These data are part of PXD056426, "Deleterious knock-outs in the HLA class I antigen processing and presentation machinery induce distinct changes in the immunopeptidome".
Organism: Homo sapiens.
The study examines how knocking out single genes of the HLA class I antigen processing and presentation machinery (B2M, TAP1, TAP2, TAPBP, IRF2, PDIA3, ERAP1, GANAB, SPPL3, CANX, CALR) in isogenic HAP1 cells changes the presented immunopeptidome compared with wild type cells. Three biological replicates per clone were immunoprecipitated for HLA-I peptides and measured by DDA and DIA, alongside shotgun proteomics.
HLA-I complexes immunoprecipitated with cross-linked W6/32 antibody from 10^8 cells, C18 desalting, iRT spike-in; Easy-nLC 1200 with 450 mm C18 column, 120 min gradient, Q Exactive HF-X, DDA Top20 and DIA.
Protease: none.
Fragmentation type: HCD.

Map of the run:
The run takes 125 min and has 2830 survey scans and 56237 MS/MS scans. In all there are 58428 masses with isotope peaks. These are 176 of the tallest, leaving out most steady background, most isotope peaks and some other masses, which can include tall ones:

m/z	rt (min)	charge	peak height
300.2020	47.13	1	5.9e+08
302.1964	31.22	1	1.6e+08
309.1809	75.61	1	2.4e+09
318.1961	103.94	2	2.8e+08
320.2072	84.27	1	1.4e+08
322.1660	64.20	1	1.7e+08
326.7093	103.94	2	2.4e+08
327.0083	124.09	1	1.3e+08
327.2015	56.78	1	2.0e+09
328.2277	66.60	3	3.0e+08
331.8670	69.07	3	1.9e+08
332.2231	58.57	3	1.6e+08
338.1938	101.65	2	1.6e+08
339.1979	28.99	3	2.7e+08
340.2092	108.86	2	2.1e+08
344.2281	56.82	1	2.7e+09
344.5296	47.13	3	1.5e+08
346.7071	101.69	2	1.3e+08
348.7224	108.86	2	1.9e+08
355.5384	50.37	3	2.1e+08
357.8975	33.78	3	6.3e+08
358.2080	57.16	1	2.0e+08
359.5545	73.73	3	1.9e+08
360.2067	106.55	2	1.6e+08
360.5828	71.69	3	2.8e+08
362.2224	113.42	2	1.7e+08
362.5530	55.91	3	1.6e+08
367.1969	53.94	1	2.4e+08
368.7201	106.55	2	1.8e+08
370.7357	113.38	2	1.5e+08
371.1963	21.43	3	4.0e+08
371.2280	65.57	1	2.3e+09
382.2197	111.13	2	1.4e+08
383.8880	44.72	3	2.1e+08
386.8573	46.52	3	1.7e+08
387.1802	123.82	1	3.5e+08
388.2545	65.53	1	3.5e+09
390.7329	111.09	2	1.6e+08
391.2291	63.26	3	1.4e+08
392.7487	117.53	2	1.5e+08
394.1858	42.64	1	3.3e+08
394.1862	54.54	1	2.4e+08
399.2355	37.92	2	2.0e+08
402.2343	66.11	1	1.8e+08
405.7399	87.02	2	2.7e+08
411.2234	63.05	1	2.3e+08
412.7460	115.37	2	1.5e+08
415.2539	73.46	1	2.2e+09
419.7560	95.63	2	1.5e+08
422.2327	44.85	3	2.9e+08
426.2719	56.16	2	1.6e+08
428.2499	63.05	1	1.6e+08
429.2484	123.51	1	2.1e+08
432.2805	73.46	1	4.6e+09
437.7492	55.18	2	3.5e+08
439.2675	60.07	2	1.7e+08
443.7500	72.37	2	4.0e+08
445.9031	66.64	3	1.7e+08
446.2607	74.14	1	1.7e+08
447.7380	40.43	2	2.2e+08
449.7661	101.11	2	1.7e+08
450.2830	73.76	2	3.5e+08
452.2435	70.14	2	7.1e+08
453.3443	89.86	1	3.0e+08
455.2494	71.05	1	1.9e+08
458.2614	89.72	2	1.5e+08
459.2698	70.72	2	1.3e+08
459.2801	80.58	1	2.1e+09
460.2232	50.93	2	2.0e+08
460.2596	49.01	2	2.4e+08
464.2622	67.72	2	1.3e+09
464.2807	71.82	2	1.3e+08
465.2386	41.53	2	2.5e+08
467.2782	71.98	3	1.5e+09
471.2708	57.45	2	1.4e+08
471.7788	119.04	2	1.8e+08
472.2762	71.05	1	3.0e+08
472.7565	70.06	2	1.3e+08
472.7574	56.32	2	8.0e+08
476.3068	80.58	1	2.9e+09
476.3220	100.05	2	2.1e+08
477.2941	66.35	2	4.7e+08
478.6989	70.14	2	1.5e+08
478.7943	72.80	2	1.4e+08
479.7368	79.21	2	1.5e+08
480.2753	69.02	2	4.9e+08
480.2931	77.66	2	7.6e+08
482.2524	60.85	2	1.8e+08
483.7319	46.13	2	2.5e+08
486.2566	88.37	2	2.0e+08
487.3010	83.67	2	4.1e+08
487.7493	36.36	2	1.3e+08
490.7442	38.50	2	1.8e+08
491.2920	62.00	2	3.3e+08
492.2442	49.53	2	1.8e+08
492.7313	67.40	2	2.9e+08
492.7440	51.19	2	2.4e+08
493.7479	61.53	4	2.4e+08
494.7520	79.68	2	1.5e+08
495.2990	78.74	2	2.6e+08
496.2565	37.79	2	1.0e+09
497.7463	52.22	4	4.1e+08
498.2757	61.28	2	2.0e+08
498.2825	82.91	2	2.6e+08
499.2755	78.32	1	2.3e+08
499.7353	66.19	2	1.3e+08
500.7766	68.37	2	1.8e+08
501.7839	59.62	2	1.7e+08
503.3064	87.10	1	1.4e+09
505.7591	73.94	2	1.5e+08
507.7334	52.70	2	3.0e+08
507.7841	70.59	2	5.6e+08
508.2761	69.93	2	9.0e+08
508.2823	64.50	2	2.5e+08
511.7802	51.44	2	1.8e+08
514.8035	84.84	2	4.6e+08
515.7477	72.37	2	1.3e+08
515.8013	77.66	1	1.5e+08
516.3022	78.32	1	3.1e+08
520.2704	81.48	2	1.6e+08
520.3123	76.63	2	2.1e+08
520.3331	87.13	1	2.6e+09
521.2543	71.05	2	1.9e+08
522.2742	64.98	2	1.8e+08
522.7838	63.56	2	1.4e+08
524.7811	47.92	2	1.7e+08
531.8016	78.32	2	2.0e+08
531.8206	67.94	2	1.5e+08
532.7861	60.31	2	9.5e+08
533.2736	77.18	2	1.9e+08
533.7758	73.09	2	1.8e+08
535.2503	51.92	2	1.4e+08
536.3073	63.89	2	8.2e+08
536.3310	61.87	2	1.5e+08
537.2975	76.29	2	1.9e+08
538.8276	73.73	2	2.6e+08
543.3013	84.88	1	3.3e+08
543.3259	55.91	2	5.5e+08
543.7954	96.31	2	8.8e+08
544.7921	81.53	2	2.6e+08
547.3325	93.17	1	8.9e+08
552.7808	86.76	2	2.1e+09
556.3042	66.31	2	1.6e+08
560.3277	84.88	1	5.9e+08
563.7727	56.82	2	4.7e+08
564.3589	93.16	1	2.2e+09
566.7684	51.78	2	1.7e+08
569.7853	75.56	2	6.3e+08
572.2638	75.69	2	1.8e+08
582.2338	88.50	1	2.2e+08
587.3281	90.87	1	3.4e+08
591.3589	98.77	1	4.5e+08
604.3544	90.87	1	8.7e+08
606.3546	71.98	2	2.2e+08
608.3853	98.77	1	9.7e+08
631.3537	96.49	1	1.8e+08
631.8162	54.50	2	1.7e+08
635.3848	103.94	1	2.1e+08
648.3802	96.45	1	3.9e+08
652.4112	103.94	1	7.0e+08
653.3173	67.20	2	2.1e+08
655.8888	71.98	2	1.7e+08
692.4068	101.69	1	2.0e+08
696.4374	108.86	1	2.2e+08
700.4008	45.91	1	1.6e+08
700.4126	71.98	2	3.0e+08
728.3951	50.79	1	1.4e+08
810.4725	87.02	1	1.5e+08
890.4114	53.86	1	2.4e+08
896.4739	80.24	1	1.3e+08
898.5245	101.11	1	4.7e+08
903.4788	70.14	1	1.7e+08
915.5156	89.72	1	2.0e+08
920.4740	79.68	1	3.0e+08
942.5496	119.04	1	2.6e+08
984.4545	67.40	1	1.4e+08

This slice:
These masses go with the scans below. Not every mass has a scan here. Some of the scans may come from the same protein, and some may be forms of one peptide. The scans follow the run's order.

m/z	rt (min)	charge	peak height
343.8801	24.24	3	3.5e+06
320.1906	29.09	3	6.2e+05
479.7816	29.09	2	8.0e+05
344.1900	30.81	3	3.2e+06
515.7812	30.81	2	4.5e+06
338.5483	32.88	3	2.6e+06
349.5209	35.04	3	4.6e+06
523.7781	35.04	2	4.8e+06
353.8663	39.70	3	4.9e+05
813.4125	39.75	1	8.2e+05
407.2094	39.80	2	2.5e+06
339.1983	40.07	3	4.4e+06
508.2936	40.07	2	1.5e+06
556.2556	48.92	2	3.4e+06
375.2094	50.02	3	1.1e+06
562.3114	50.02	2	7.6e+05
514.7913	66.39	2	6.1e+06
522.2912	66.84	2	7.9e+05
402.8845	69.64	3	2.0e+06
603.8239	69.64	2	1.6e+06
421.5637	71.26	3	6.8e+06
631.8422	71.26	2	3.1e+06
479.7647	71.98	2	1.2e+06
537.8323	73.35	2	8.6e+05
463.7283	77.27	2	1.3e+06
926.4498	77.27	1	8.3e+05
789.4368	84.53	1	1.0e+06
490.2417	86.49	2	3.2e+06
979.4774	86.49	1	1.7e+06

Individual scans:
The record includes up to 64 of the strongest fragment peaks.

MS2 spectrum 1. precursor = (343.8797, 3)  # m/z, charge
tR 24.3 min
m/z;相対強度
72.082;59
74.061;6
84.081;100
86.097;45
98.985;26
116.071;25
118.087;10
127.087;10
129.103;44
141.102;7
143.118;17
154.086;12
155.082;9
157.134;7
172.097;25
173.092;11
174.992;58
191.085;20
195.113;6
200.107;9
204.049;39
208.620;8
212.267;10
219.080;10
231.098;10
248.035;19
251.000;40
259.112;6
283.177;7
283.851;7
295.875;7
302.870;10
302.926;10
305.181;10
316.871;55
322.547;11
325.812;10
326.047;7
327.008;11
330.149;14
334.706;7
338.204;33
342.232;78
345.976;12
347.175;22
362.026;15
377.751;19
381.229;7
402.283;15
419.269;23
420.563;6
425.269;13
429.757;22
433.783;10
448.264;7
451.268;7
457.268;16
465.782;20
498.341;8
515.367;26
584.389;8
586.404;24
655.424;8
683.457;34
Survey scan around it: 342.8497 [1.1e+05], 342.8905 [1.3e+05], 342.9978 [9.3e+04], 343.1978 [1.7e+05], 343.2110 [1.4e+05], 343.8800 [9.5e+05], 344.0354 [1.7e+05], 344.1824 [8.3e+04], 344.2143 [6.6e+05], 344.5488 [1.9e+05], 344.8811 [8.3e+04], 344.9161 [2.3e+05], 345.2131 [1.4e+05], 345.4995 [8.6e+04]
Candidate: KM(ox)APALRKV
Estimated confidence: 0.99
Close rivals: nothing close
From: NADH dehydrogenase [ubiquinone] iron-sulfur protein 7, mitochondrial (NDUFS7, O75251)
Identified fragments: y1+ +V (118.087); y3+ +RK (402.283); y4+ +L (515.367); y5+ +A (586.404); y6+ +P (683.457); y6++ (342.232); y7++ +A (377.751); y8++ +M(ox) (451.268); b3+ +KM(ox)A (347.175); y4-NH3+ (498.341); y8-CH4SO++ (419.269); b2-NH3+ (259.112); b3-CH4SO+ (283.177); b3-NH3+ (330.149); b8-NH3++ (448.264); precursor-CH4SO+++ (322.547); precursor-NH3+++ (338.204); immonium V (72.082); immonium K-NH3 (84.081); immonium L/I (86.097)

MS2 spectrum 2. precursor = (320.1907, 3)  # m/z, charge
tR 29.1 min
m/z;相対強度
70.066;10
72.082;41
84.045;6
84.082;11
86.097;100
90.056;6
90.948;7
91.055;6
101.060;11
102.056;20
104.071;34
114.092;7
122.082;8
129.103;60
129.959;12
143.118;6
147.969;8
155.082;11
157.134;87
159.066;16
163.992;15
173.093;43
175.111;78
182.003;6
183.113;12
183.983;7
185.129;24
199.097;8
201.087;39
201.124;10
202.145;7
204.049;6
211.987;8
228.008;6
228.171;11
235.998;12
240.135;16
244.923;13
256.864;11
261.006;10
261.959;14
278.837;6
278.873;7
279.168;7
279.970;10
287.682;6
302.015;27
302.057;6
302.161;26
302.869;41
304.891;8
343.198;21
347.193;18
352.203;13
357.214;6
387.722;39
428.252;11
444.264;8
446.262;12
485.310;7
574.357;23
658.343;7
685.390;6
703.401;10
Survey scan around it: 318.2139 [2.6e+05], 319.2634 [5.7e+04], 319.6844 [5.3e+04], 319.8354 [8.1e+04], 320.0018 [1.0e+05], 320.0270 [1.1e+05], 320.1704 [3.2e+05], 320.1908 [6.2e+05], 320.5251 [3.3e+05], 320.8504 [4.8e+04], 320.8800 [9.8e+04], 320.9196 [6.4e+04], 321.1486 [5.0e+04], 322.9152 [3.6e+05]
Candidate: ALAEKVKEA
Estimated confidence: 0.99
Close rivals: nothing close
From: Gem-associated protein 4 (GEMIN4, P57678)
Identified fragments: y1+ +A (90.056); y3+ +KE (347.193); y4+ +V (446.262); y5+ +K (574.357); y5++ (287.682); y6+ +E (703.401); y6++ (352.203); y7++ +A (387.722); y8++ +L (444.264); b2+ +AL (185.129); y2-H2O+ (201.087); y4-H2O+ (428.252); y5-NH3++ (279.168); y6-H2O+ (685.390); y6-H2O++ (343.198); a2+ (157.134); a3+ (228.171); EKV internal (357.214); EKVK internal (485.310); immonium V (72.082); immonium E-H2O (84.045); immonium K-NH3 (84.082); immonium L/I (86.097); immonium E (102.056)

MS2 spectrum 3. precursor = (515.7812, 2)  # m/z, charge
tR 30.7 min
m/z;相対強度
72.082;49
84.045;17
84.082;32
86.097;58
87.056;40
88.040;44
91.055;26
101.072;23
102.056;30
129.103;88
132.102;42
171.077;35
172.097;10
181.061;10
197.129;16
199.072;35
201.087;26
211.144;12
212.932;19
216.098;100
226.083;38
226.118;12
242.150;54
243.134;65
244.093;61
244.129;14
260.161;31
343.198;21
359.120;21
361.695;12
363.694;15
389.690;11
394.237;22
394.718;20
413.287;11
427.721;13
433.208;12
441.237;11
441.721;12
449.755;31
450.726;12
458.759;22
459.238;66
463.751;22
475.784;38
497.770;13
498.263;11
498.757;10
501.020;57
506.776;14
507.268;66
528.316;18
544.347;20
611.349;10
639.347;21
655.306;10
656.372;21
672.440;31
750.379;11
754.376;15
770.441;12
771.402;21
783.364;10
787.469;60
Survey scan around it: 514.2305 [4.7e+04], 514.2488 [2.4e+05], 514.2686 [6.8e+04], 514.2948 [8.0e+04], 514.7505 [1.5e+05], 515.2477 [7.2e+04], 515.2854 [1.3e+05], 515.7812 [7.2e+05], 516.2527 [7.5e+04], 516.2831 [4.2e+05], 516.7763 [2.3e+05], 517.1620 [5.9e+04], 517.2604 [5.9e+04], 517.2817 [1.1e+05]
Candidate: NEDKKGVQL
Estimated confidence: 0.99
Close rivals: nothing close
From: Coatomer subunit delta (ARCN1, P48444)
Identified fragments: y1+ +L (132.102); y2+ +Q (260.161); y5+ +KGV (544.347); y6+ +K (672.440); y7+ +D (787.469); y7++ (394.237); y8++ +E (458.759); b2+ +NE (244.093); b3+ +D (359.120); b7+ (771.402); y2-H2O+ (242.150); y2-NH3+ (243.134); y7-NH3+ (770.441); y8-H2O++ (449.755); b2-H2O+ (226.083); b6-NH3+ (655.306); b7-NH3+ (754.376); b8-NH3++ (441.721); a1+ (87.056); a2+ (216.098); precursor-H2O++ (506.776); precursor-NH3++ (507.268); DK internal (244.129); KKGV internal (413.287); immonium V (72.082); immonium E-H2O (84.045); immonium K-NH3 (84.082); immonium L/I (86.097); immonium D (88.040); immonium Q (101.072); immonium E (102.056)

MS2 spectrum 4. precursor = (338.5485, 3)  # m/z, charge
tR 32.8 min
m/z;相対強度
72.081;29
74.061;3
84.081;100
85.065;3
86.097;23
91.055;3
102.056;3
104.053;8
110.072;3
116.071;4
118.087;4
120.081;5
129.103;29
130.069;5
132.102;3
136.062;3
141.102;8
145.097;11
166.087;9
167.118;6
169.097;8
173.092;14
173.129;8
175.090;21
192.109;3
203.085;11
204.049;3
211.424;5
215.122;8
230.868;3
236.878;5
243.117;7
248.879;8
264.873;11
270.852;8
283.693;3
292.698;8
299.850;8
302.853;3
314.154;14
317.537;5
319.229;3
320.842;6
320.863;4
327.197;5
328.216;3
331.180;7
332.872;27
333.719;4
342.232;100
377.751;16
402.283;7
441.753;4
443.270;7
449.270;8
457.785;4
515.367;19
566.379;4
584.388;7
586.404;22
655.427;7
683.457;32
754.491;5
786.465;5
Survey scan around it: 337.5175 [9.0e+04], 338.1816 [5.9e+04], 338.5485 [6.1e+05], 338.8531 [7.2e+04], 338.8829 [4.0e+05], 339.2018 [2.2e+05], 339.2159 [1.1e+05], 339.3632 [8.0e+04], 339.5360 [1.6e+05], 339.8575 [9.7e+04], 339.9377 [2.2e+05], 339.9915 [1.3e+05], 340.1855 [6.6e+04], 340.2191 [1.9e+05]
Compared with scan 1, this peptide measures about 15.99 Da lighter. Shared peaks include scan 1's y1+, y3+, y4+, y5+, y6+, y6++ and y7++. Moved by the same mass, divided by the ion's charge: that scan's b3+ to 331.180, y8++ to 443.270.
Candidate: KMAPALRKV
Estimated confidence: 0.99
Close rivals: nothing close
From: NADH dehydrogenase [ubiquinone] iron-sulfur protein 7, mitochondrial (NDUFS7, O75251)
Identified fragments: y1+ +V (118.087); y3+ +RK (402.283); y4+ +L (515.367); y5+ +A (586.404); y6+ +P (683.457); y6++ (342.232); y7+ +A (754.491); y7++ (377.751); y8++ +M (443.270); b3+ +KMA (331.180); y6-NH3++ (333.719); b2-NH3+ (243.117); b3-NH3+ (314.154); precursor-NH3+++ (332.872); AP-CO internal (141.102); AP internal (169.097); MA-CO internal (175.090); MA internal (203.085); PALRK internal (566.379); immonium V (72.081); immonium K-NH3 (84.081); immonium L/I (86.097); immonium M (104.053)

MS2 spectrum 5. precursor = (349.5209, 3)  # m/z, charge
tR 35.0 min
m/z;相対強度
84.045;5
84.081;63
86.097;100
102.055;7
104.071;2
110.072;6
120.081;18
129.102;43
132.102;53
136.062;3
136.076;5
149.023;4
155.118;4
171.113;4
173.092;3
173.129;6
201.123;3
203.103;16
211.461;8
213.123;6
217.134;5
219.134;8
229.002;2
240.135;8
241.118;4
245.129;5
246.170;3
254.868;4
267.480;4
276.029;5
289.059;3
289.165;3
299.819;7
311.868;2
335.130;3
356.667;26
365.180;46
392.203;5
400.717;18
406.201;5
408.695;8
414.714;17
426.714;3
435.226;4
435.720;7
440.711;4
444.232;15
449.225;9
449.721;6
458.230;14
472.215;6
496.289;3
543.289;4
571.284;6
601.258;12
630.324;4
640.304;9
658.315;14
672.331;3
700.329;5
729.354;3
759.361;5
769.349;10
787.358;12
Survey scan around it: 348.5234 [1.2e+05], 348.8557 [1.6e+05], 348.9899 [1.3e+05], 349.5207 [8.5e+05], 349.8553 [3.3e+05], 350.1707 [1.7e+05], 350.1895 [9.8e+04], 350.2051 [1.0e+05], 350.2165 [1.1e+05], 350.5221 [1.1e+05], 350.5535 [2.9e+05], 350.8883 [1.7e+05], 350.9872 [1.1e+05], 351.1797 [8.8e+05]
Candidate: KEAERDVSL
Estimated confidence: 0.99
Close rivals: nothing close
From: Gem-associated protein 4 (GEMIN4, P57678)
Identified fragments: y1+ +L (132.102); y2+ +S (219.134); b4+ (458.230); b6+ +RD (729.354); b6++ (365.180); b7++ +V (414.714); y2-H2O+ (201.123); b2-H2O+ (240.135); b2-NH3+ (241.118); b6-NH3++ (356.667); b7-NH3++ (406.201); b8-H2O++ (449.225); b8-NH3++ (449.721); AERD internal (472.215); immonium E-H2O (84.045); immonium K-NH3 (84.081); immonium L/I (86.097); immonium E (102.055)

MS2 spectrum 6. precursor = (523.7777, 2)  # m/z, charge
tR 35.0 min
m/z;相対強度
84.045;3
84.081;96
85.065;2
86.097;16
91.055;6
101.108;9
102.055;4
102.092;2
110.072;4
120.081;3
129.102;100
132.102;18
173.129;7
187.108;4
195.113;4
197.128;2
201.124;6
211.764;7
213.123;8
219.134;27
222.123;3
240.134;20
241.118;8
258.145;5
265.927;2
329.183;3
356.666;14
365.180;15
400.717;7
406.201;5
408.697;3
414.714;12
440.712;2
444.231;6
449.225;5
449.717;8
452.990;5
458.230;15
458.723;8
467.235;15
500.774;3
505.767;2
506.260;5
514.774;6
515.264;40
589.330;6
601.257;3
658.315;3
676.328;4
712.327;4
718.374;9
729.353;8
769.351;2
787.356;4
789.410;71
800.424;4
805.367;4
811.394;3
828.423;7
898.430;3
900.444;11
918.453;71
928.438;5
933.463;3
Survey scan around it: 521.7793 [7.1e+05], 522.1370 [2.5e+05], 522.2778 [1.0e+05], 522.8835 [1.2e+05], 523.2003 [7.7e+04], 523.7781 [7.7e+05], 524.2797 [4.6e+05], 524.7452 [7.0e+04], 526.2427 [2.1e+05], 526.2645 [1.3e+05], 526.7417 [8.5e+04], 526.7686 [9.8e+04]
The same neutral mass as scan 5, at another charge and at about the same time. Recurring here: that scan's b6+, b6++, b7++, y1+ and y2+.
Candidate: KEAERDVSL
Estimated confidence: 0.99
Close rivals: nothing close
From: Gem-associated protein 4 (GEMIN4, P57678)
Identified fragments: y1+ +L (132.102); y2+ +S (219.134); y5+ +RDV (589.330); y6+ +E (718.374); y7+ +A (789.410); y8+ +E (918.453); b2+ +KE (258.145); b3+ +A (329.183); b6+ +ERD (729.353); b6++ (365.180); b7+ +V (828.423); b7++ (414.714); y2-H2O+ (201.124); y8-H2O+ (900.444); b2-H2O+ (240.134); b2-NH3+ (241.118); b6-NH3+ (712.327); b6-NH3++ (356.666); b7-NH3+ (811.394); b7-NH3++ (406.201); b8-NH3+ (898.430); b8-H2O++ (449.225); b8-NH3++ (449.717); a1+ (101.108); a7+ (800.424); precursor-H2O++ (514.774); precursor-NH3++ (515.264); VS internal (187.108); immonium E-H2O (84.045); immonium K-NH3 (84.081); immonium L/I (86.097); immonium E (102.055)

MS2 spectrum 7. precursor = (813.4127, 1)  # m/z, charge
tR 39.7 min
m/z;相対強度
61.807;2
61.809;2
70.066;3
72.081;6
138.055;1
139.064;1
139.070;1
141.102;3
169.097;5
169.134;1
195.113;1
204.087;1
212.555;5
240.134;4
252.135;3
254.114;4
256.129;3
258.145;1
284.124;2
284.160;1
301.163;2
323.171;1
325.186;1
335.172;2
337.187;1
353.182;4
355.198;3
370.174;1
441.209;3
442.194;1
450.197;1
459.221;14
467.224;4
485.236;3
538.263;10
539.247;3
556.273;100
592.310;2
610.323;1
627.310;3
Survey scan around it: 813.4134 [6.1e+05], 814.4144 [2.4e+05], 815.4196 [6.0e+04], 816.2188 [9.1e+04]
Candidate: VSAPPGTNA
Estimated confidence: 0.90
Close rivals: EKPSGGAPA 0.05
From: AT-rich interactive domain-containing protein 1A (ARID1A, O14497)
Identified fragments for the leading candidate: y5+ (459.221); y6+ +P (556.273); y7+ +A (627.310); b3+ +VSA (258.145); b4+ +P (355.198); b7+ +PGT (610.323); y5-H2O+ (441.209); y5-NH3+ (442.194); y6-H2O+ (538.263); y6-NH3+ (539.247); b4-H2O+ (337.187); b7-H2O+ (592.310); AP-CO internal (141.102); AP internal (169.097); PP internal (195.113); PPG internal (252.135); SAP internal (256.129); APPG internal (323.171); SAPP internal (353.182); PGTN internal (370.174); PPGTN internal (467.224); immonium P (70.066); immonium V (72.081)

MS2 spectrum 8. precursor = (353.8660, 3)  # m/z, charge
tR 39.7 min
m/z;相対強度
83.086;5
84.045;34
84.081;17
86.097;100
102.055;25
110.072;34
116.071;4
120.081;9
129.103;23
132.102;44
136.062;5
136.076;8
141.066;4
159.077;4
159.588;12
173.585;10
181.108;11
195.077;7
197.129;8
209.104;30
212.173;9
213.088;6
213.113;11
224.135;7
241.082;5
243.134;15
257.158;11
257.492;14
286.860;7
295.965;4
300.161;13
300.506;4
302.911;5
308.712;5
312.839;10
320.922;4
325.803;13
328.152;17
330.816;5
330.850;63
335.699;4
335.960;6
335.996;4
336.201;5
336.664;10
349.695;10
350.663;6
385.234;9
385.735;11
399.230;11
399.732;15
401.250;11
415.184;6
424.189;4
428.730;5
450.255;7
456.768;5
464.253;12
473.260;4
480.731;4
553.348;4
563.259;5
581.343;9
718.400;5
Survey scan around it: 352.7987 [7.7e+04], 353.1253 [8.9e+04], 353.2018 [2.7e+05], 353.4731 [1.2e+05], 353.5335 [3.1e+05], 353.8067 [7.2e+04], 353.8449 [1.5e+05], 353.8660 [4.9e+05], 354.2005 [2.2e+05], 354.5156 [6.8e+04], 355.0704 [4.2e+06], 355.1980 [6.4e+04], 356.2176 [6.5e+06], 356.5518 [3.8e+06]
Candidate: EEANIRSKL
Estimated confidence: 0.90
Close rivals: nothing close
From: G-protein coupled receptor-associated sorting protein 2 (GPRASP2, Q96D09)
Identified fragments: y1+ +L (132.102); y5++ (308.712); y7++ +AN (401.250); y8-H2O++ (456.768); b2-H2O+ (241.082); a1+ (102.055); immonium E-H2O (84.045); immonium K-NH3 (84.081); immonium L/I (86.097)

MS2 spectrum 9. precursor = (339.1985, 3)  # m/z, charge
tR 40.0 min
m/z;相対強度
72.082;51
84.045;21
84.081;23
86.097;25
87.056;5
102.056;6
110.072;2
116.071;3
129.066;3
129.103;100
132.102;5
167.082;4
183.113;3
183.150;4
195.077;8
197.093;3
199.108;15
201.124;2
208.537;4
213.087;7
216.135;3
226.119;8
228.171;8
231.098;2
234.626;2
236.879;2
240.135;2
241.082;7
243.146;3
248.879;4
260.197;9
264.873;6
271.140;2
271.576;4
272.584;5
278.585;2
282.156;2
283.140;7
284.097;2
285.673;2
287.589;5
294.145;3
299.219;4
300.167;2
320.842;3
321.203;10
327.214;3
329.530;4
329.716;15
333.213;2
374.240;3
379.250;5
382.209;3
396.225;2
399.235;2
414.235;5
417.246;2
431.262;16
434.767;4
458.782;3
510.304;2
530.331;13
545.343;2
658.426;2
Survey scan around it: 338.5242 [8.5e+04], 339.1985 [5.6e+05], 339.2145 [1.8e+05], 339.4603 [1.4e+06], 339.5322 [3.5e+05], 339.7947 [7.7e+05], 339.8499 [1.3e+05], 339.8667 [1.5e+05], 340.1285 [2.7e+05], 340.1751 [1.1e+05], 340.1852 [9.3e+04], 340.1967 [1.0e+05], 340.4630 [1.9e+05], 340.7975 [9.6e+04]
Candidate: EEVKVGNKL
Estimated confidence: 0.99
Close rivals: nothing close
From: Septin-8 (SEPTIN8, Q92599)
Identified fragments: y1+ +L (132.102); y2+ +K (260.197); y3+ +N (374.240); y4+ +G (431.262); y4++ (216.135); y5+ +V (530.331); y6+ +K (658.426); y6++ (329.716); y7++ +V (379.250); y4-NH3+ (414.235); y6-NH3++ (321.203); y8-H2O++ (434.767); b2-H2O+ (241.082); b4-H2O++ (234.626); a1+ (102.056); a2+ (231.098); VGN internal (271.140); GNK internal (300.167); KVGN internal (399.235); immonium V (72.082); immonium E-H2O (84.045); immonium K-NH3 (84.081); immonium L/I (86.097); immonium N (87.056)

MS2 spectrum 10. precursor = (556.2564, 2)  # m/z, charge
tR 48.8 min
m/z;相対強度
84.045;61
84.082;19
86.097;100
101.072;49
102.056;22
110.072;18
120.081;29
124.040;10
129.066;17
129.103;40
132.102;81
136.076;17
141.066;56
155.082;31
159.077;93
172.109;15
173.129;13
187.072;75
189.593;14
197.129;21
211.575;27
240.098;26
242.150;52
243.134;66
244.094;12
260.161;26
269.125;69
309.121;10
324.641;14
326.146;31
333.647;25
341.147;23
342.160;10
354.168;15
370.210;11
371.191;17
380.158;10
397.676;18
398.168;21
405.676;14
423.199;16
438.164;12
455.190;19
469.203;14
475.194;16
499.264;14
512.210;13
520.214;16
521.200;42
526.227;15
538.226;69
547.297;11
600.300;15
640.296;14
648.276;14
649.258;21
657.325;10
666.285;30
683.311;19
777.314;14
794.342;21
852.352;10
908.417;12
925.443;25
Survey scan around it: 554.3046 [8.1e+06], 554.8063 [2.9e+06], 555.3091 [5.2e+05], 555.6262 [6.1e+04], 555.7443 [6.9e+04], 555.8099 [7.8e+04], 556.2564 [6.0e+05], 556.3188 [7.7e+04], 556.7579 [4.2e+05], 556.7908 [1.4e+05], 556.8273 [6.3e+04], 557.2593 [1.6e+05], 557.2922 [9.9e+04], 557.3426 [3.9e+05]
Candidate: GEPGNGPDQQL
Estimated confidence: 0.99
Close rivals: nothing close
From: Ataxin-7-like protein 3B (ATXN7L3B, Q96GX2)
Identified fragments: y1+ +L (132.102); y2+ +Q (260.161); y5+ +PDQ (600.300); y6+ +G (657.325); y9+ +PGN (925.443); b2+ +GE (187.072); b4+ +PG (341.147); b5+ +N (455.190); b6+ +G (512.210); b9+ +PDQ (852.352); y2-H2O+ (242.150); y2-NH3+ (243.134); y3-H2O+ (370.210); y3-NH3+ (371.191); y6-NH3+ (640.296); y9-NH3+ (908.417); b5-NH3+ (438.164); a2+ (159.077); PGN internal (269.125); PGNG internal (326.146); EPGN internal (398.168); PGNGP internal (423.199); PDQQ internal (469.203); PGNGPD internal (538.226); immonium E-H2O (84.045); immonium L/I (86.097); immonium Q (101.072); immonium E (102.056)

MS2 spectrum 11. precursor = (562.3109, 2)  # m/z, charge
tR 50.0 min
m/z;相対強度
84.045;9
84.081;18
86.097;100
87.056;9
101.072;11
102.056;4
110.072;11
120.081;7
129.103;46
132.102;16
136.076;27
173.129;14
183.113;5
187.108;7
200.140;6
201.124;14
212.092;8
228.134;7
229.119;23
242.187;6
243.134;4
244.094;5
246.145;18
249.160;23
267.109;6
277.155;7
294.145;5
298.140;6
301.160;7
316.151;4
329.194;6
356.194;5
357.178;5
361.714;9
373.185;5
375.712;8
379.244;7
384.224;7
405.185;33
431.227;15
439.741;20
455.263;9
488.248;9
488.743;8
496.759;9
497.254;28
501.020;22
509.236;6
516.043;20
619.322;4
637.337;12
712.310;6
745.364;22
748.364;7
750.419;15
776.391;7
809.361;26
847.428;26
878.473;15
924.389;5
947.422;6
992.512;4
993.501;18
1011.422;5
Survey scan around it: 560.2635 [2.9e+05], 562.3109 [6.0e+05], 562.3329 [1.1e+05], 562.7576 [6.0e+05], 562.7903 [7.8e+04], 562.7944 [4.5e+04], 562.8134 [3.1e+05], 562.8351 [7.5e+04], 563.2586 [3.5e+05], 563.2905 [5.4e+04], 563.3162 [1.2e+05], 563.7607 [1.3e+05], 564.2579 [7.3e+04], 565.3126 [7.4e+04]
Candidate: KLHEEIQNL
Estimated confidence: 0.98
Close rivals: nothing close
From: Telomeric repeat-binding factor 1 (TERF1, P54274)
Identified fragments: y1+ +L (132.102); y2+ +N (246.145); y6+ (745.364); b2+ +KL (242.187); b3+ +H (379.244); b5+ +EE (637.337); b6+ +I (750.419); b6++ (375.712); b7+ +Q (878.473); b7++ (439.741); b8+ +N (992.512); b8++ (496.759); y2-H2O+ (228.134); y2-NH3+ (229.119); y3-H2O+ (356.194); y3-NH3+ (357.178); b5-H2O+ (619.322); b7-NH3++ (431.227); b8-NH3++ (488.248); LHEE internal (509.236); immonium E-H2O (84.045); immonium K-NH3 (84.081); immonium L/I (86.097); immonium N (87.056); immonium Q (101.072); immonium E (102.056); immonium H (110.072)

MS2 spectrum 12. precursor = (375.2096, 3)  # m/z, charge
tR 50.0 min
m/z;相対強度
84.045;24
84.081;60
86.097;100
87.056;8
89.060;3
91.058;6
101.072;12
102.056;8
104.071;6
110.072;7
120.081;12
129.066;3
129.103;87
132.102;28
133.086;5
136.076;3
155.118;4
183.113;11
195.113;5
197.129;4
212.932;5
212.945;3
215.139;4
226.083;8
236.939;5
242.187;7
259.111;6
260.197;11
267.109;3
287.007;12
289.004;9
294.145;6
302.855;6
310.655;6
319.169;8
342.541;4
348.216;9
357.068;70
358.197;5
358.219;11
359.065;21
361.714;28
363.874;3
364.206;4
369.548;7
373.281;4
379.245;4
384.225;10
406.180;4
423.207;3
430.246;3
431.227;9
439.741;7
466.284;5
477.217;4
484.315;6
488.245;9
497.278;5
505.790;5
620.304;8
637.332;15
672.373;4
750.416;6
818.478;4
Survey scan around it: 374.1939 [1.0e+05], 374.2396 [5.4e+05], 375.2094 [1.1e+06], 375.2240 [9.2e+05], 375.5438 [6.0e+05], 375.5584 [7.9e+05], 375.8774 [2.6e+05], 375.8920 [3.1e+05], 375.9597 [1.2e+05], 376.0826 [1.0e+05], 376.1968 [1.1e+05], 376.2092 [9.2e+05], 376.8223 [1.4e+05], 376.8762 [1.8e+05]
The same neutral mass as scan 11, in a different charge state and at about the same time. Shared peaks include scan 11's b2+, b3+, b5+, b6+, b7++ and y1+.
Candidate: KLHEEIQNL
Estimated confidence: 0.99
Close rivals: nothing close
From: Telomeric repeat-binding factor 1 (TERF1, P54274)
Identified fragments: y1+ +L (132.102); b2+ +KL (242.187); b3+ +H (379.245); b5+ +EE (637.332); b5++ (319.169); b6+ +I (750.416); b7++ +Q (439.741); b5-NH3+ (620.304); b5-NH3++ (310.655); b7-NH3++ (431.227); b8-NH3++ (488.245); immonium E-H2O (84.045); immonium K-NH3 (84.081); immonium L/I (86.097); immonium N (87.056); immonium Q (101.072); immonium E (102.056); immonium H (110.072)

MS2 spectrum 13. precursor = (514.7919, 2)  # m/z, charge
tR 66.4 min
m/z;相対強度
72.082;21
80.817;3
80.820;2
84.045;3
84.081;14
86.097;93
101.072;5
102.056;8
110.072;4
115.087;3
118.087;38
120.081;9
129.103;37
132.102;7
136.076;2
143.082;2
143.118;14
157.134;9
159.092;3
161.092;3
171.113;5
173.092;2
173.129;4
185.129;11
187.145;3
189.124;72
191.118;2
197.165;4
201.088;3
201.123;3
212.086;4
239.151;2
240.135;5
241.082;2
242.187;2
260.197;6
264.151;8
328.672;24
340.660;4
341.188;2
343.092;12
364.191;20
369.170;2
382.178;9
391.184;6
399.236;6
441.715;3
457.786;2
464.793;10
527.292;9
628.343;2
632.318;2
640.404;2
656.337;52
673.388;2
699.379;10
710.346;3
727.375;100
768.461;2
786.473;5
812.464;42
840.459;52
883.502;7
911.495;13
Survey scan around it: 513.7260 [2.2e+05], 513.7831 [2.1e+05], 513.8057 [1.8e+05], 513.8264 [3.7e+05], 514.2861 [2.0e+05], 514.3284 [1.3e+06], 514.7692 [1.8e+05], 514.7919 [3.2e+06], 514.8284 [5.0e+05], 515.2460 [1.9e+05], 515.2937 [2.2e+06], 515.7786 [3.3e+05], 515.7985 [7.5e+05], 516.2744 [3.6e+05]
Candidate: REIQEAIAV
Estimated confidence: 0.99
Close rivals: nothing close
From: Transcriptional regulator QRICH1 (QRICH1, Q2TAL8)
Identified fragments: y1+ +V (118.087); y2+ +A (189.124); b3+ +REI (399.236); b4+ +Q (527.292); b4++ (264.151); b5+ +E (656.337); b5++ (328.672); b6+ +A (727.375); b6++ (364.191); b7+ +I (840.459); b8+ +A (911.495); y2-H2O+ (171.113); b6-NH3+ (710.346); a5+ (628.343); a6+ (699.379); a7+ (812.464); a8+ (883.502); AI-CO internal (157.134); EA-CO internal (173.092); AI internal (185.129); EA internal (201.088); immonium V (72.082); immonium E-H2O (84.045); immonium L/I (86.097); immonium Q (101.072); immonium E (102.056)

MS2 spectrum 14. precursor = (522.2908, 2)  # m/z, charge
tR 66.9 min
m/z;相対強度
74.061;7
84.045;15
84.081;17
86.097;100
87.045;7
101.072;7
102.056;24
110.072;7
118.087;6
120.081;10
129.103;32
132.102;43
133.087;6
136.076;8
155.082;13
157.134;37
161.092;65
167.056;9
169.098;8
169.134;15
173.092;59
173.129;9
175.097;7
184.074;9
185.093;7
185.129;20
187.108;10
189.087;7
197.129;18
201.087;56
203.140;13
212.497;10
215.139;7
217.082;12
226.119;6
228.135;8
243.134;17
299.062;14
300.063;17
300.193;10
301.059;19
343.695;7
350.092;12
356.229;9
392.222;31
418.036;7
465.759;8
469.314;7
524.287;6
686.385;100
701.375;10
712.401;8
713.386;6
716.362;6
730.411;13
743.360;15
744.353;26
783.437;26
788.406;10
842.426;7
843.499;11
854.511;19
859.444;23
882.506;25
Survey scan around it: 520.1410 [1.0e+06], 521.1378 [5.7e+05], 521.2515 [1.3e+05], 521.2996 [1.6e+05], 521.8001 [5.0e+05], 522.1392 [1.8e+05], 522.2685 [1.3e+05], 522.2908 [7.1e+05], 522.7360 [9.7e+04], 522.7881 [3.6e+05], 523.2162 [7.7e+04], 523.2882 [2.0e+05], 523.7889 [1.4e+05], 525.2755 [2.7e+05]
Candidate: EALLREAEL
Estimated confidence: 0.80
Close rivals: nothing close
Identified fragments: y1+ +L (132.102); y6+ (730.411); y7+ +L (843.499); b2+ +EA (201.087); b6+ (712.401); b7+ +A (783.437); b7++ (392.222); y2-H2O+ (243.134); y6-NH3+ (713.386); a1+ (102.056); a2+ (173.092); immonium E-H2O (84.045); immonium L/I (86.097)

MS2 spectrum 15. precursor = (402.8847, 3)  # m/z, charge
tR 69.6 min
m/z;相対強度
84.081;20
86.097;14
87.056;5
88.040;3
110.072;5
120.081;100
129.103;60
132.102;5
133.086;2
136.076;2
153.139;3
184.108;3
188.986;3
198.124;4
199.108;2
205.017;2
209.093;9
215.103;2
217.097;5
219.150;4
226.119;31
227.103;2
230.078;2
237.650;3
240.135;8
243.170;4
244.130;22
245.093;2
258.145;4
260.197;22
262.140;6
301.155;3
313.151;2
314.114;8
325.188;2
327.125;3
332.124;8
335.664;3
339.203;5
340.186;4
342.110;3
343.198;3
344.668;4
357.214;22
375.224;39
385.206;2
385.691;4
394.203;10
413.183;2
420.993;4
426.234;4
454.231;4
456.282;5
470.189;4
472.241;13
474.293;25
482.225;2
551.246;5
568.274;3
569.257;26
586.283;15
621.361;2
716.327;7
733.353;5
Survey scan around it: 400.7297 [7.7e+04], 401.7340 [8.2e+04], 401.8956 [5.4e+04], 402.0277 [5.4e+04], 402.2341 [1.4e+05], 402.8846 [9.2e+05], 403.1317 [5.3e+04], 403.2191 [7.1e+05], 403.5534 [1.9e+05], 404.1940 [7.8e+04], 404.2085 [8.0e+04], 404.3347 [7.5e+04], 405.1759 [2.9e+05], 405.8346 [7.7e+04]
Candidate: KEVDNFVDKL
Estimated confidence: 0.99
Close rivals: nothing close
From: Coatomer subunit delta (ARCN1, P48444)
Identified fragments: y1+ +L (132.102); y2+ +K (260.197); y3+ +D (375.224); y4+ +V (474.293); y4++ (237.650); y5+ +F (621.361); b2+ +KE (258.145); b3+ +V (357.214); b4+ +D (472.241); b5+ +N (586.283); b6+ +F (733.353); y2-NH3+ (243.170); y4-H2O+ (456.282); b2-H2O+ (240.135); b3-H2O+ (339.203); b3-NH3+ (340.186); b4-H2O+ (454.231); b5-H2O+ (568.274); b5-NH3+ (569.257); b6-NH3+ (716.327); VD internal (215.103); DN internal (230.078); DK internal (244.130); VDK internal (343.198); immonium K-NH3 (84.081); immonium L/I (86.097); immonium N (87.056); immonium D (88.040); immonium F (120.081)

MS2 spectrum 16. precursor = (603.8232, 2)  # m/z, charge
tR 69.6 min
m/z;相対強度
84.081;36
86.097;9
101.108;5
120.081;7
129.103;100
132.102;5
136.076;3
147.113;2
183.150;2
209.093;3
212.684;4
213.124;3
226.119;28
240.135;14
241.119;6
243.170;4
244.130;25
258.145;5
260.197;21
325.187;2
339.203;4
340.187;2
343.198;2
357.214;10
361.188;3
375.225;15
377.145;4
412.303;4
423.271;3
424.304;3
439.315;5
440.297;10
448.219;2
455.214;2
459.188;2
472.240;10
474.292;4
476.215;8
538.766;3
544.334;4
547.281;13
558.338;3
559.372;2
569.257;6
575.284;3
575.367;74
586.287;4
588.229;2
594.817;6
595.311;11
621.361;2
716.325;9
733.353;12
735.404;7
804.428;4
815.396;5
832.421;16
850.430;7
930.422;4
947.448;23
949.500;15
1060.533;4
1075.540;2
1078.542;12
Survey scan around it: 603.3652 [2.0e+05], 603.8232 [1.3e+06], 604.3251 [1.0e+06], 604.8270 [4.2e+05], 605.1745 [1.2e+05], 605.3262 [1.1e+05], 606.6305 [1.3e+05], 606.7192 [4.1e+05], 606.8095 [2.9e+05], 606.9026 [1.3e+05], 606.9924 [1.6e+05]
The same neutral mass as scan 15, at another charge and at about the same time. The peaks in common include scan 15's b4+, b5+, b6+, y1+, y2+, y3+, y4+ and y5+.
Candidate: KEVDNFVDKL
Estimated confidence: 0.99
Close rivals: nothing close
From: Coatomer subunit delta (ARCN1, P48444)
Identified fragments: y1+ +L (132.102); y2+ +K (260.197); y3+ +D (375.225); y4+ +V (474.292); y5+ +F (621.361); y6+ +N (735.404); y7+ +D (850.430); y8+ +V (949.500); y9+ +E (1078.542); b2+ +KE (258.145); b3+ +V (357.214); b4+ +D (472.240); b5+ +N (586.287); b6+ +F (733.353); b7+ +V (832.421); b8+ +D (947.448); b9+ +K (1075.540); y2-NH3+ (243.170); y9-H2O+ (1060.533); b2-H2O+ (240.135); b2-NH3+ (241.119); b3-H2O+ (339.203); b3-NH3+ (340.187); b4-NH3+ (455.214); b5-NH3+ (569.257); b6-NH3+ (716.325); b7-NH3+ (815.396); b8-NH3+ (930.422); a1+ (101.108); a7+ (804.428); precursor-H2O++ (594.817); precursor-NH3++ (595.311); DK internal (244.130); VDK internal (343.198); NFV internal (361.188); DNF internal (377.145); VDNF internal (476.215); immonium K-NH3 (84.081); immonium L/I (86.097); immonium F (120.081)

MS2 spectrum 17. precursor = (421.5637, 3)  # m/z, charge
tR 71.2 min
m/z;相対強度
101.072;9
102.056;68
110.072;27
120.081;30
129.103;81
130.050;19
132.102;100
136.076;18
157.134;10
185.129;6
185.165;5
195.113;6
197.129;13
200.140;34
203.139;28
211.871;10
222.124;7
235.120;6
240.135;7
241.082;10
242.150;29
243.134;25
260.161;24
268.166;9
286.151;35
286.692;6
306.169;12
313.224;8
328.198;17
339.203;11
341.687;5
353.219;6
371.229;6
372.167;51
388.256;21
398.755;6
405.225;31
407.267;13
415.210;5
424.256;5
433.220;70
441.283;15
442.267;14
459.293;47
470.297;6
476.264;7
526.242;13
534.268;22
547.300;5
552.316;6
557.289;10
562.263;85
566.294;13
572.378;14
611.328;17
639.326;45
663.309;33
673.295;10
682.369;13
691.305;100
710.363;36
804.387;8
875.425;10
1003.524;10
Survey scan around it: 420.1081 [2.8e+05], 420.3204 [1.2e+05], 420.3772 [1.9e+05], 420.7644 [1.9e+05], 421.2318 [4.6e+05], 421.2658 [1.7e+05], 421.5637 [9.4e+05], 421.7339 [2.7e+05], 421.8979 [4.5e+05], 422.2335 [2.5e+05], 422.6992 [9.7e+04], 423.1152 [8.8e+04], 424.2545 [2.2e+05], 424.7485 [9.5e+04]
Candidate: REFEELAKQL
Estimated confidence: 0.99
Close rivals: nothing close
From: G-protein coupled receptor-associated sorting protein 2 (GPRASP2, Q96D09)
Identified fragments: y1+ +L (132.102); y2+ +Q (260.161); y3+ +K (388.256); y4+ +A (459.293); y5+ +L (572.378); y5++ (286.692); b2+ +RE (286.151); b3+ +F (433.220); b4+ +E (562.263); b5+ +E (691.305); b6+ +L (804.387); b7+ +A (875.425); b8+ +K (1003.524); b9++ +Q (566.294); y2-H2O+ (242.150); y2-NH3+ (243.134); y3-NH3+ (371.229); y4-H2O+ (441.283); y4-NH3+ (442.267); b3-H2O+ (415.210); b5-H2O+ (673.295); b9-H2O++ (557.289); a3+ (405.225); a4+ (534.268); a5+ (663.309); LA-CO internal (157.134); LA internal (185.129); AK internal (200.140); LAK internal (313.224); AKQ internal (328.198); immonium Q (101.072); immonium E (102.056); immonium F (120.081)

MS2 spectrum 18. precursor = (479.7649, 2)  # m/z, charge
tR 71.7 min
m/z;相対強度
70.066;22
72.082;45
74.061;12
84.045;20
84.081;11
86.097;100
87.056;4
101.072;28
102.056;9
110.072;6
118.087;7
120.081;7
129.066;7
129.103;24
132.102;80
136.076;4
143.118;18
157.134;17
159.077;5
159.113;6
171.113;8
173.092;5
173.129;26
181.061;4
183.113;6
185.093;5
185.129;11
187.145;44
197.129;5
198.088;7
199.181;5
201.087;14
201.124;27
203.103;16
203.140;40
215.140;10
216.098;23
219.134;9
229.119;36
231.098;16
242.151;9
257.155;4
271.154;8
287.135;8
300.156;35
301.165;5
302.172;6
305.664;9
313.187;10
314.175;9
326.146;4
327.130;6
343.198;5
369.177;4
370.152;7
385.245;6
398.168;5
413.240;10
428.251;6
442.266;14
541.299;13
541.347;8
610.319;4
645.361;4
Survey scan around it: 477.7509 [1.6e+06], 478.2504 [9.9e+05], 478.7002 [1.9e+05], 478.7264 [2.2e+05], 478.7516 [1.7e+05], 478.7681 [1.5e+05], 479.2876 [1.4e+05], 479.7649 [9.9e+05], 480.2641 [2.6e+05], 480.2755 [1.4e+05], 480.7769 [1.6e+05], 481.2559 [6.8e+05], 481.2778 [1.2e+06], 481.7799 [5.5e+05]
Candidate: VEALQSQAL
Estimated confidence: 0.99
Close rivals: nothing close
From: Septin-8 (SEPTIN8, Q92599)
Identified fragments: y1+ +L (132.102); y2+ +A (203.140); b2+ +VE (229.119); b3+ +A (300.156); b4+ +L (413.240); b5+ +Q (541.299); y2-H2O+ (185.129); y3-H2O+ (313.187); y3-NH3+ (314.175); b6-H2O+ (610.319); a2+ (201.124); a4+ (385.245); EA-CO internal (173.092); QS-H2O internal (198.088); EA internal (201.087); QS internal (216.098); LQ internal (242.151); SQA internal (287.135); immonium V (72.082); immonium E-H2O (84.045); immonium L/I (86.097); immonium Q (101.072); immonium E (102.056)

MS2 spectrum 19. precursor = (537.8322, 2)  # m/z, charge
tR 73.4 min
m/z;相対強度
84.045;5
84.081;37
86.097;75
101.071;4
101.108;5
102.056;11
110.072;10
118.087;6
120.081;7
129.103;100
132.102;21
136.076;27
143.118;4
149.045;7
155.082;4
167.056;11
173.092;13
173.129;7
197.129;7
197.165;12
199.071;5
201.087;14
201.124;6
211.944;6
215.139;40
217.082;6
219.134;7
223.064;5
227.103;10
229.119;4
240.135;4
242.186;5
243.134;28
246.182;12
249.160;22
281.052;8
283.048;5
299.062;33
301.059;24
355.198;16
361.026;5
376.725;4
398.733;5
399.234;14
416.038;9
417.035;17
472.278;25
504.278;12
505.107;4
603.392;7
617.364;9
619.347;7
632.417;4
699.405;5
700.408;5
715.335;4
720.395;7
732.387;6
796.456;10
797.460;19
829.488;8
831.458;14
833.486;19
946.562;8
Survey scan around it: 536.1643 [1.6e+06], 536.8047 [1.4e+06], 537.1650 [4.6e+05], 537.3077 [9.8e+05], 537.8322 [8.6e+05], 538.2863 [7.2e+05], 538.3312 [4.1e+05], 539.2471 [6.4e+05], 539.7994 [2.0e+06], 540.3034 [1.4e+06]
Candidate: KILTFPEKV
Estimated confidence: 0.99
Close rivals: nothing close
From: DNA-directed RNA polymerase III subunit RPC1 (POLR3A, O14802)
Identified fragments: y1+ +V (118.087); y2+ +K (246.182); y4+ +PE (472.278); y5+ +F (619.347); y6+ +T (720.395); y7+ +L (833.486); y8+ +I (946.562); b2+ +KI (242.186); b5+ +LTF (603.392); b7+ +PE (829.488); a1+ (101.108); PEK internal (355.198); immonium E-H2O (84.045); immonium K-NH3 (84.081); immonium L/I (86.097); immonium E (102.056); immonium F (120.081)

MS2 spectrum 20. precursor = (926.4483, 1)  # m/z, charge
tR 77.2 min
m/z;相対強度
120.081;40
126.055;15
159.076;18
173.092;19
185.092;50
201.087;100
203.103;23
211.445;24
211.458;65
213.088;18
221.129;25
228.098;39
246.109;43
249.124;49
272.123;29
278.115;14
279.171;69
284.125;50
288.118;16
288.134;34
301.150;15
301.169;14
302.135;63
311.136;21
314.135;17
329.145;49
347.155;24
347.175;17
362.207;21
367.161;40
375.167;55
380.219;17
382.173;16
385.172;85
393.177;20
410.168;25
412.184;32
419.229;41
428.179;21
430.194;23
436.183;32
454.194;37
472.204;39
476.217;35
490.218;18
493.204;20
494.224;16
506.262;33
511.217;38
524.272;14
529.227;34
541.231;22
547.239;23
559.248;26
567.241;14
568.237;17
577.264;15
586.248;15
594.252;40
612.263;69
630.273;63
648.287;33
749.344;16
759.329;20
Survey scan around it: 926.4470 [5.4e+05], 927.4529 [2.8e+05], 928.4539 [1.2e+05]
Candidate: AETTSGTFL
Estimated confidence: 0.99
Close rivals: nothing close
From: RNA 3'-terminal phosphate cyclase-like protein (RCL1, Q9Y2P8)
Identified fragments: y2+ +FL (279.171); y3+ +T (380.219); y5+ +SG (524.272); b2+ +AE (201.087); b3+ +T (302.135); b5+ +TS (490.218); b6+ +G (547.239); b7+ +T (648.287); y3-H2O+ (362.207); y4-H2O+ (419.229); y5-H2O+ (506.262); b4-H2O+ (385.172); b5-H2O+ (472.204); b6-H2O+ (529.227); b7-H2O+ (630.273); a2+ (173.092); TSG-H2O internal (228.098); TSG internal (246.109); TTSG internal (347.155); SGTF internal (393.177); immonium F (120.081)

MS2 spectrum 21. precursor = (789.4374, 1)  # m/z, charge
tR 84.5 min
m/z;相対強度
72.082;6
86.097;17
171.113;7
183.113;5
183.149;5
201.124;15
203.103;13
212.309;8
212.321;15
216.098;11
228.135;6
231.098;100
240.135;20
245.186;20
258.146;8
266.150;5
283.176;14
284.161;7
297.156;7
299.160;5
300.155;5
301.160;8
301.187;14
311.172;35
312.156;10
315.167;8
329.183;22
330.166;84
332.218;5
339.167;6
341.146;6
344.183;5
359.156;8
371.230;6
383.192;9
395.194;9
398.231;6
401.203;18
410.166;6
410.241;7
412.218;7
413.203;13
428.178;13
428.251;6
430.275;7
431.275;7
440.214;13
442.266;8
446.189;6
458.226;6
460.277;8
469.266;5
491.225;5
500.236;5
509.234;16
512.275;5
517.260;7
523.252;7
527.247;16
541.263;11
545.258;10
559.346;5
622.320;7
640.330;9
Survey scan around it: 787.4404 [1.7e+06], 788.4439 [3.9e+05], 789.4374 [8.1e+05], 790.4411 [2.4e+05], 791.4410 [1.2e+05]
Candidate: TEVAGSLL
Estimated confidence: 0.98
Close rivals: nothing close
From: Transcriptional regulator QRICH1 (QRICH1, Q2TAL8)
Identified fragments: y2+ +LL (245.186); y3+ +S (332.218); y5+ +AG (460.277); y6+ +V (559.346); b2+ +TE (231.098); b3+ +V (330.166); b4+ +A (401.203); b5+ +G (458.226); b6+ +S (545.258); y4-H2O+ (371.230); y5-H2O+ (442.266); b4-H2O+ (383.192); b5-H2O+ (440.214); b6-H2O+ (527.247); b7-H2O+ (640.330); a2+ (203.103); a6+ (517.260); VA internal (171.113); SL-H2O internal (183.113); SL internal (201.124); AGS internal (216.098); VAG internal (228.135); GSL-H2O internal (240.135); GSL internal (258.146); EVA internal (300.155); VAGS internal (315.167); AGSL internal (329.183); immonium V (72.082); immonium L/I (86.097)

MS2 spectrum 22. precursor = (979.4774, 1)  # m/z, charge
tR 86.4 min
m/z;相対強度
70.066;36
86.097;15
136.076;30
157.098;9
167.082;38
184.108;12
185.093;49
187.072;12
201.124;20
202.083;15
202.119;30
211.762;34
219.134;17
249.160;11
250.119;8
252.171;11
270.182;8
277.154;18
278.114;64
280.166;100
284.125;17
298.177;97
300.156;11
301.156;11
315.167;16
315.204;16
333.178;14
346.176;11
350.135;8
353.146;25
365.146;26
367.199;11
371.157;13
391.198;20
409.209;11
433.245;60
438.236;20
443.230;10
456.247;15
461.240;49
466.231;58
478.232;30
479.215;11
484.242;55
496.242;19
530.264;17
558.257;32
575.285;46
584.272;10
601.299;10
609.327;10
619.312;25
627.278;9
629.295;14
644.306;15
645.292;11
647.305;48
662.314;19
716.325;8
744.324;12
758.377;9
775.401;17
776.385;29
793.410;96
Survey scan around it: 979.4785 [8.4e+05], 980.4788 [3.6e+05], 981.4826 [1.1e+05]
Candidate: GEPSLYNSL
Estimated confidence: 0.99
Close rivals: nothing close
From: General transcription factor IIH subunit 2-like protein (GTF2H2C, Q6P1K8) (or a close relative)
Identified fragments: y2+ +SL (219.134); y3+ +N (333.178); y4+ +Y (496.242); y5+ +L (609.327); y7+ +PS (793.410); b2+ +GE (187.072); b3+ +P (284.125); b4+ +S (371.157); b5+ +L (484.242); b6+ +Y (647.305); y2-H2O+ (201.124); y3-H2O+ (315.167); y4-H2O+ (478.232); y4-NH3+ (479.215); y7-H2O+ (775.401); y7-NH3+ (776.385); b4-H2O+ (353.146); b5-H2O+ (466.231); b6-H2O+ (629.295); b7-NH3+ (744.324); a5+ (456.247); a6+ (619.312); PSL-H2O internal (280.166); PSL internal (298.177); YNS internal (365.146); LYN internal (391.198); PSLY internal (461.240); PSLYN internal (575.285); PSLYNS internal (662.314); immonium P (70.066); immonium L/I (86.097); immonium Y (136.076)

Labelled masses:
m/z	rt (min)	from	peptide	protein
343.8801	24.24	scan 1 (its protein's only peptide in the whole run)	KM(ox)APALRKV	NDUFS7 (rests on one peptide)
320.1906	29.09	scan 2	ALAEKVKEA	GEMIN4
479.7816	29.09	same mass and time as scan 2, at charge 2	ALAEKVKEA	GEMIN4
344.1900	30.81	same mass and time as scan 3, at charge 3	NEDKKGVQL	ARCN1
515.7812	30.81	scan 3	NEDKKGVQL	ARCN1
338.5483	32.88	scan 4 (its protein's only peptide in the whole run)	KMAPALRKV	NDUFS7 (rests on one peptide)
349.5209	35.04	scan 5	KEAERDVSL	GEMIN4
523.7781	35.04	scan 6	KEAERDVSL	GEMIN4
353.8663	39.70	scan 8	EEANIRSKL	GPRASP2
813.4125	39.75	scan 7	VSAPPGTNA	ARID1A
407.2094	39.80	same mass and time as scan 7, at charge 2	VSAPPGTNA	ARID1A
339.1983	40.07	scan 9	EEVKVGNKL	SEPTIN8
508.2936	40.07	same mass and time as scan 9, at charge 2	EEVKVGNKL	SEPTIN8
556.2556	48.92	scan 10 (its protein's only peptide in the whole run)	GEPGNGPDQQL	ATXN7L3B (rests on one peptide)
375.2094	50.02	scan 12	KLHEEIQNL	TERF1
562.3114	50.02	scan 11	KLHEEIQNL	TERF1
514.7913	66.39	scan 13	REIQEAIAV	QRICH1
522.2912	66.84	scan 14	EALLREAEL (uncertain)	-
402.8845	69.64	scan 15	KEVDNFVDKL	ARCN1
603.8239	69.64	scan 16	KEVDNFVDKL	ARCN1
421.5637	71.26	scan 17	REFEELAKQL	GPRASP2
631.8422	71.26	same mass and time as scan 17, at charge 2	REFEELAKQL	GPRASP2
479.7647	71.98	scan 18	VEALQSQAL	SEPTIN8
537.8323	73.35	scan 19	KILTFPEKV	POLR3A
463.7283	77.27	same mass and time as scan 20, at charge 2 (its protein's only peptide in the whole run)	AETTSGTFL	RCL1 (rests on one peptide)
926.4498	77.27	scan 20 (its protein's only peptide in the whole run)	AETTSGTFL	RCL1 (rests on one peptide)
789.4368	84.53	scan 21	TEVAGSLL	QRICH1
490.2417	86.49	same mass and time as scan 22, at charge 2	GEPSLYNSL	GTF2H2C (or a close relative)
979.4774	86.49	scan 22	GEPSLYNSL	GTF2H2C (or a close relative)

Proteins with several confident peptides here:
- Scans 2, 5 and 6: 2 peptides of Gem-associated protein 4 (GEMIN4, P57678). These scans cover residues 288-302 of its 1058 residues.
- Scans 3, 15 and 16: 2 peptides of Coatomer subunit delta (ARCN1, P48444). These scans cover residues 233-242 and 319-327 of its 511 residues.
- Scans 8 and 17: 2 peptides of G-protein coupled receptor-associated sorting protein 2 (GPRASP2, Q96D09). These scans cover residues 310-318 and 813-822 of its 838 residues.
- Scans 9 and 18: 2 peptides of Septin-8 (SEPTIN8, Q92599). These scans cover residues 244-252 and 405-413 of its 483 residues.
- Scans 13 and 21: 2 peptides of Transcriptional regulator QRICH1 (QRICH1, Q2TAL8). These scans cover residues 67-74 and 761-769 of its 776 residues.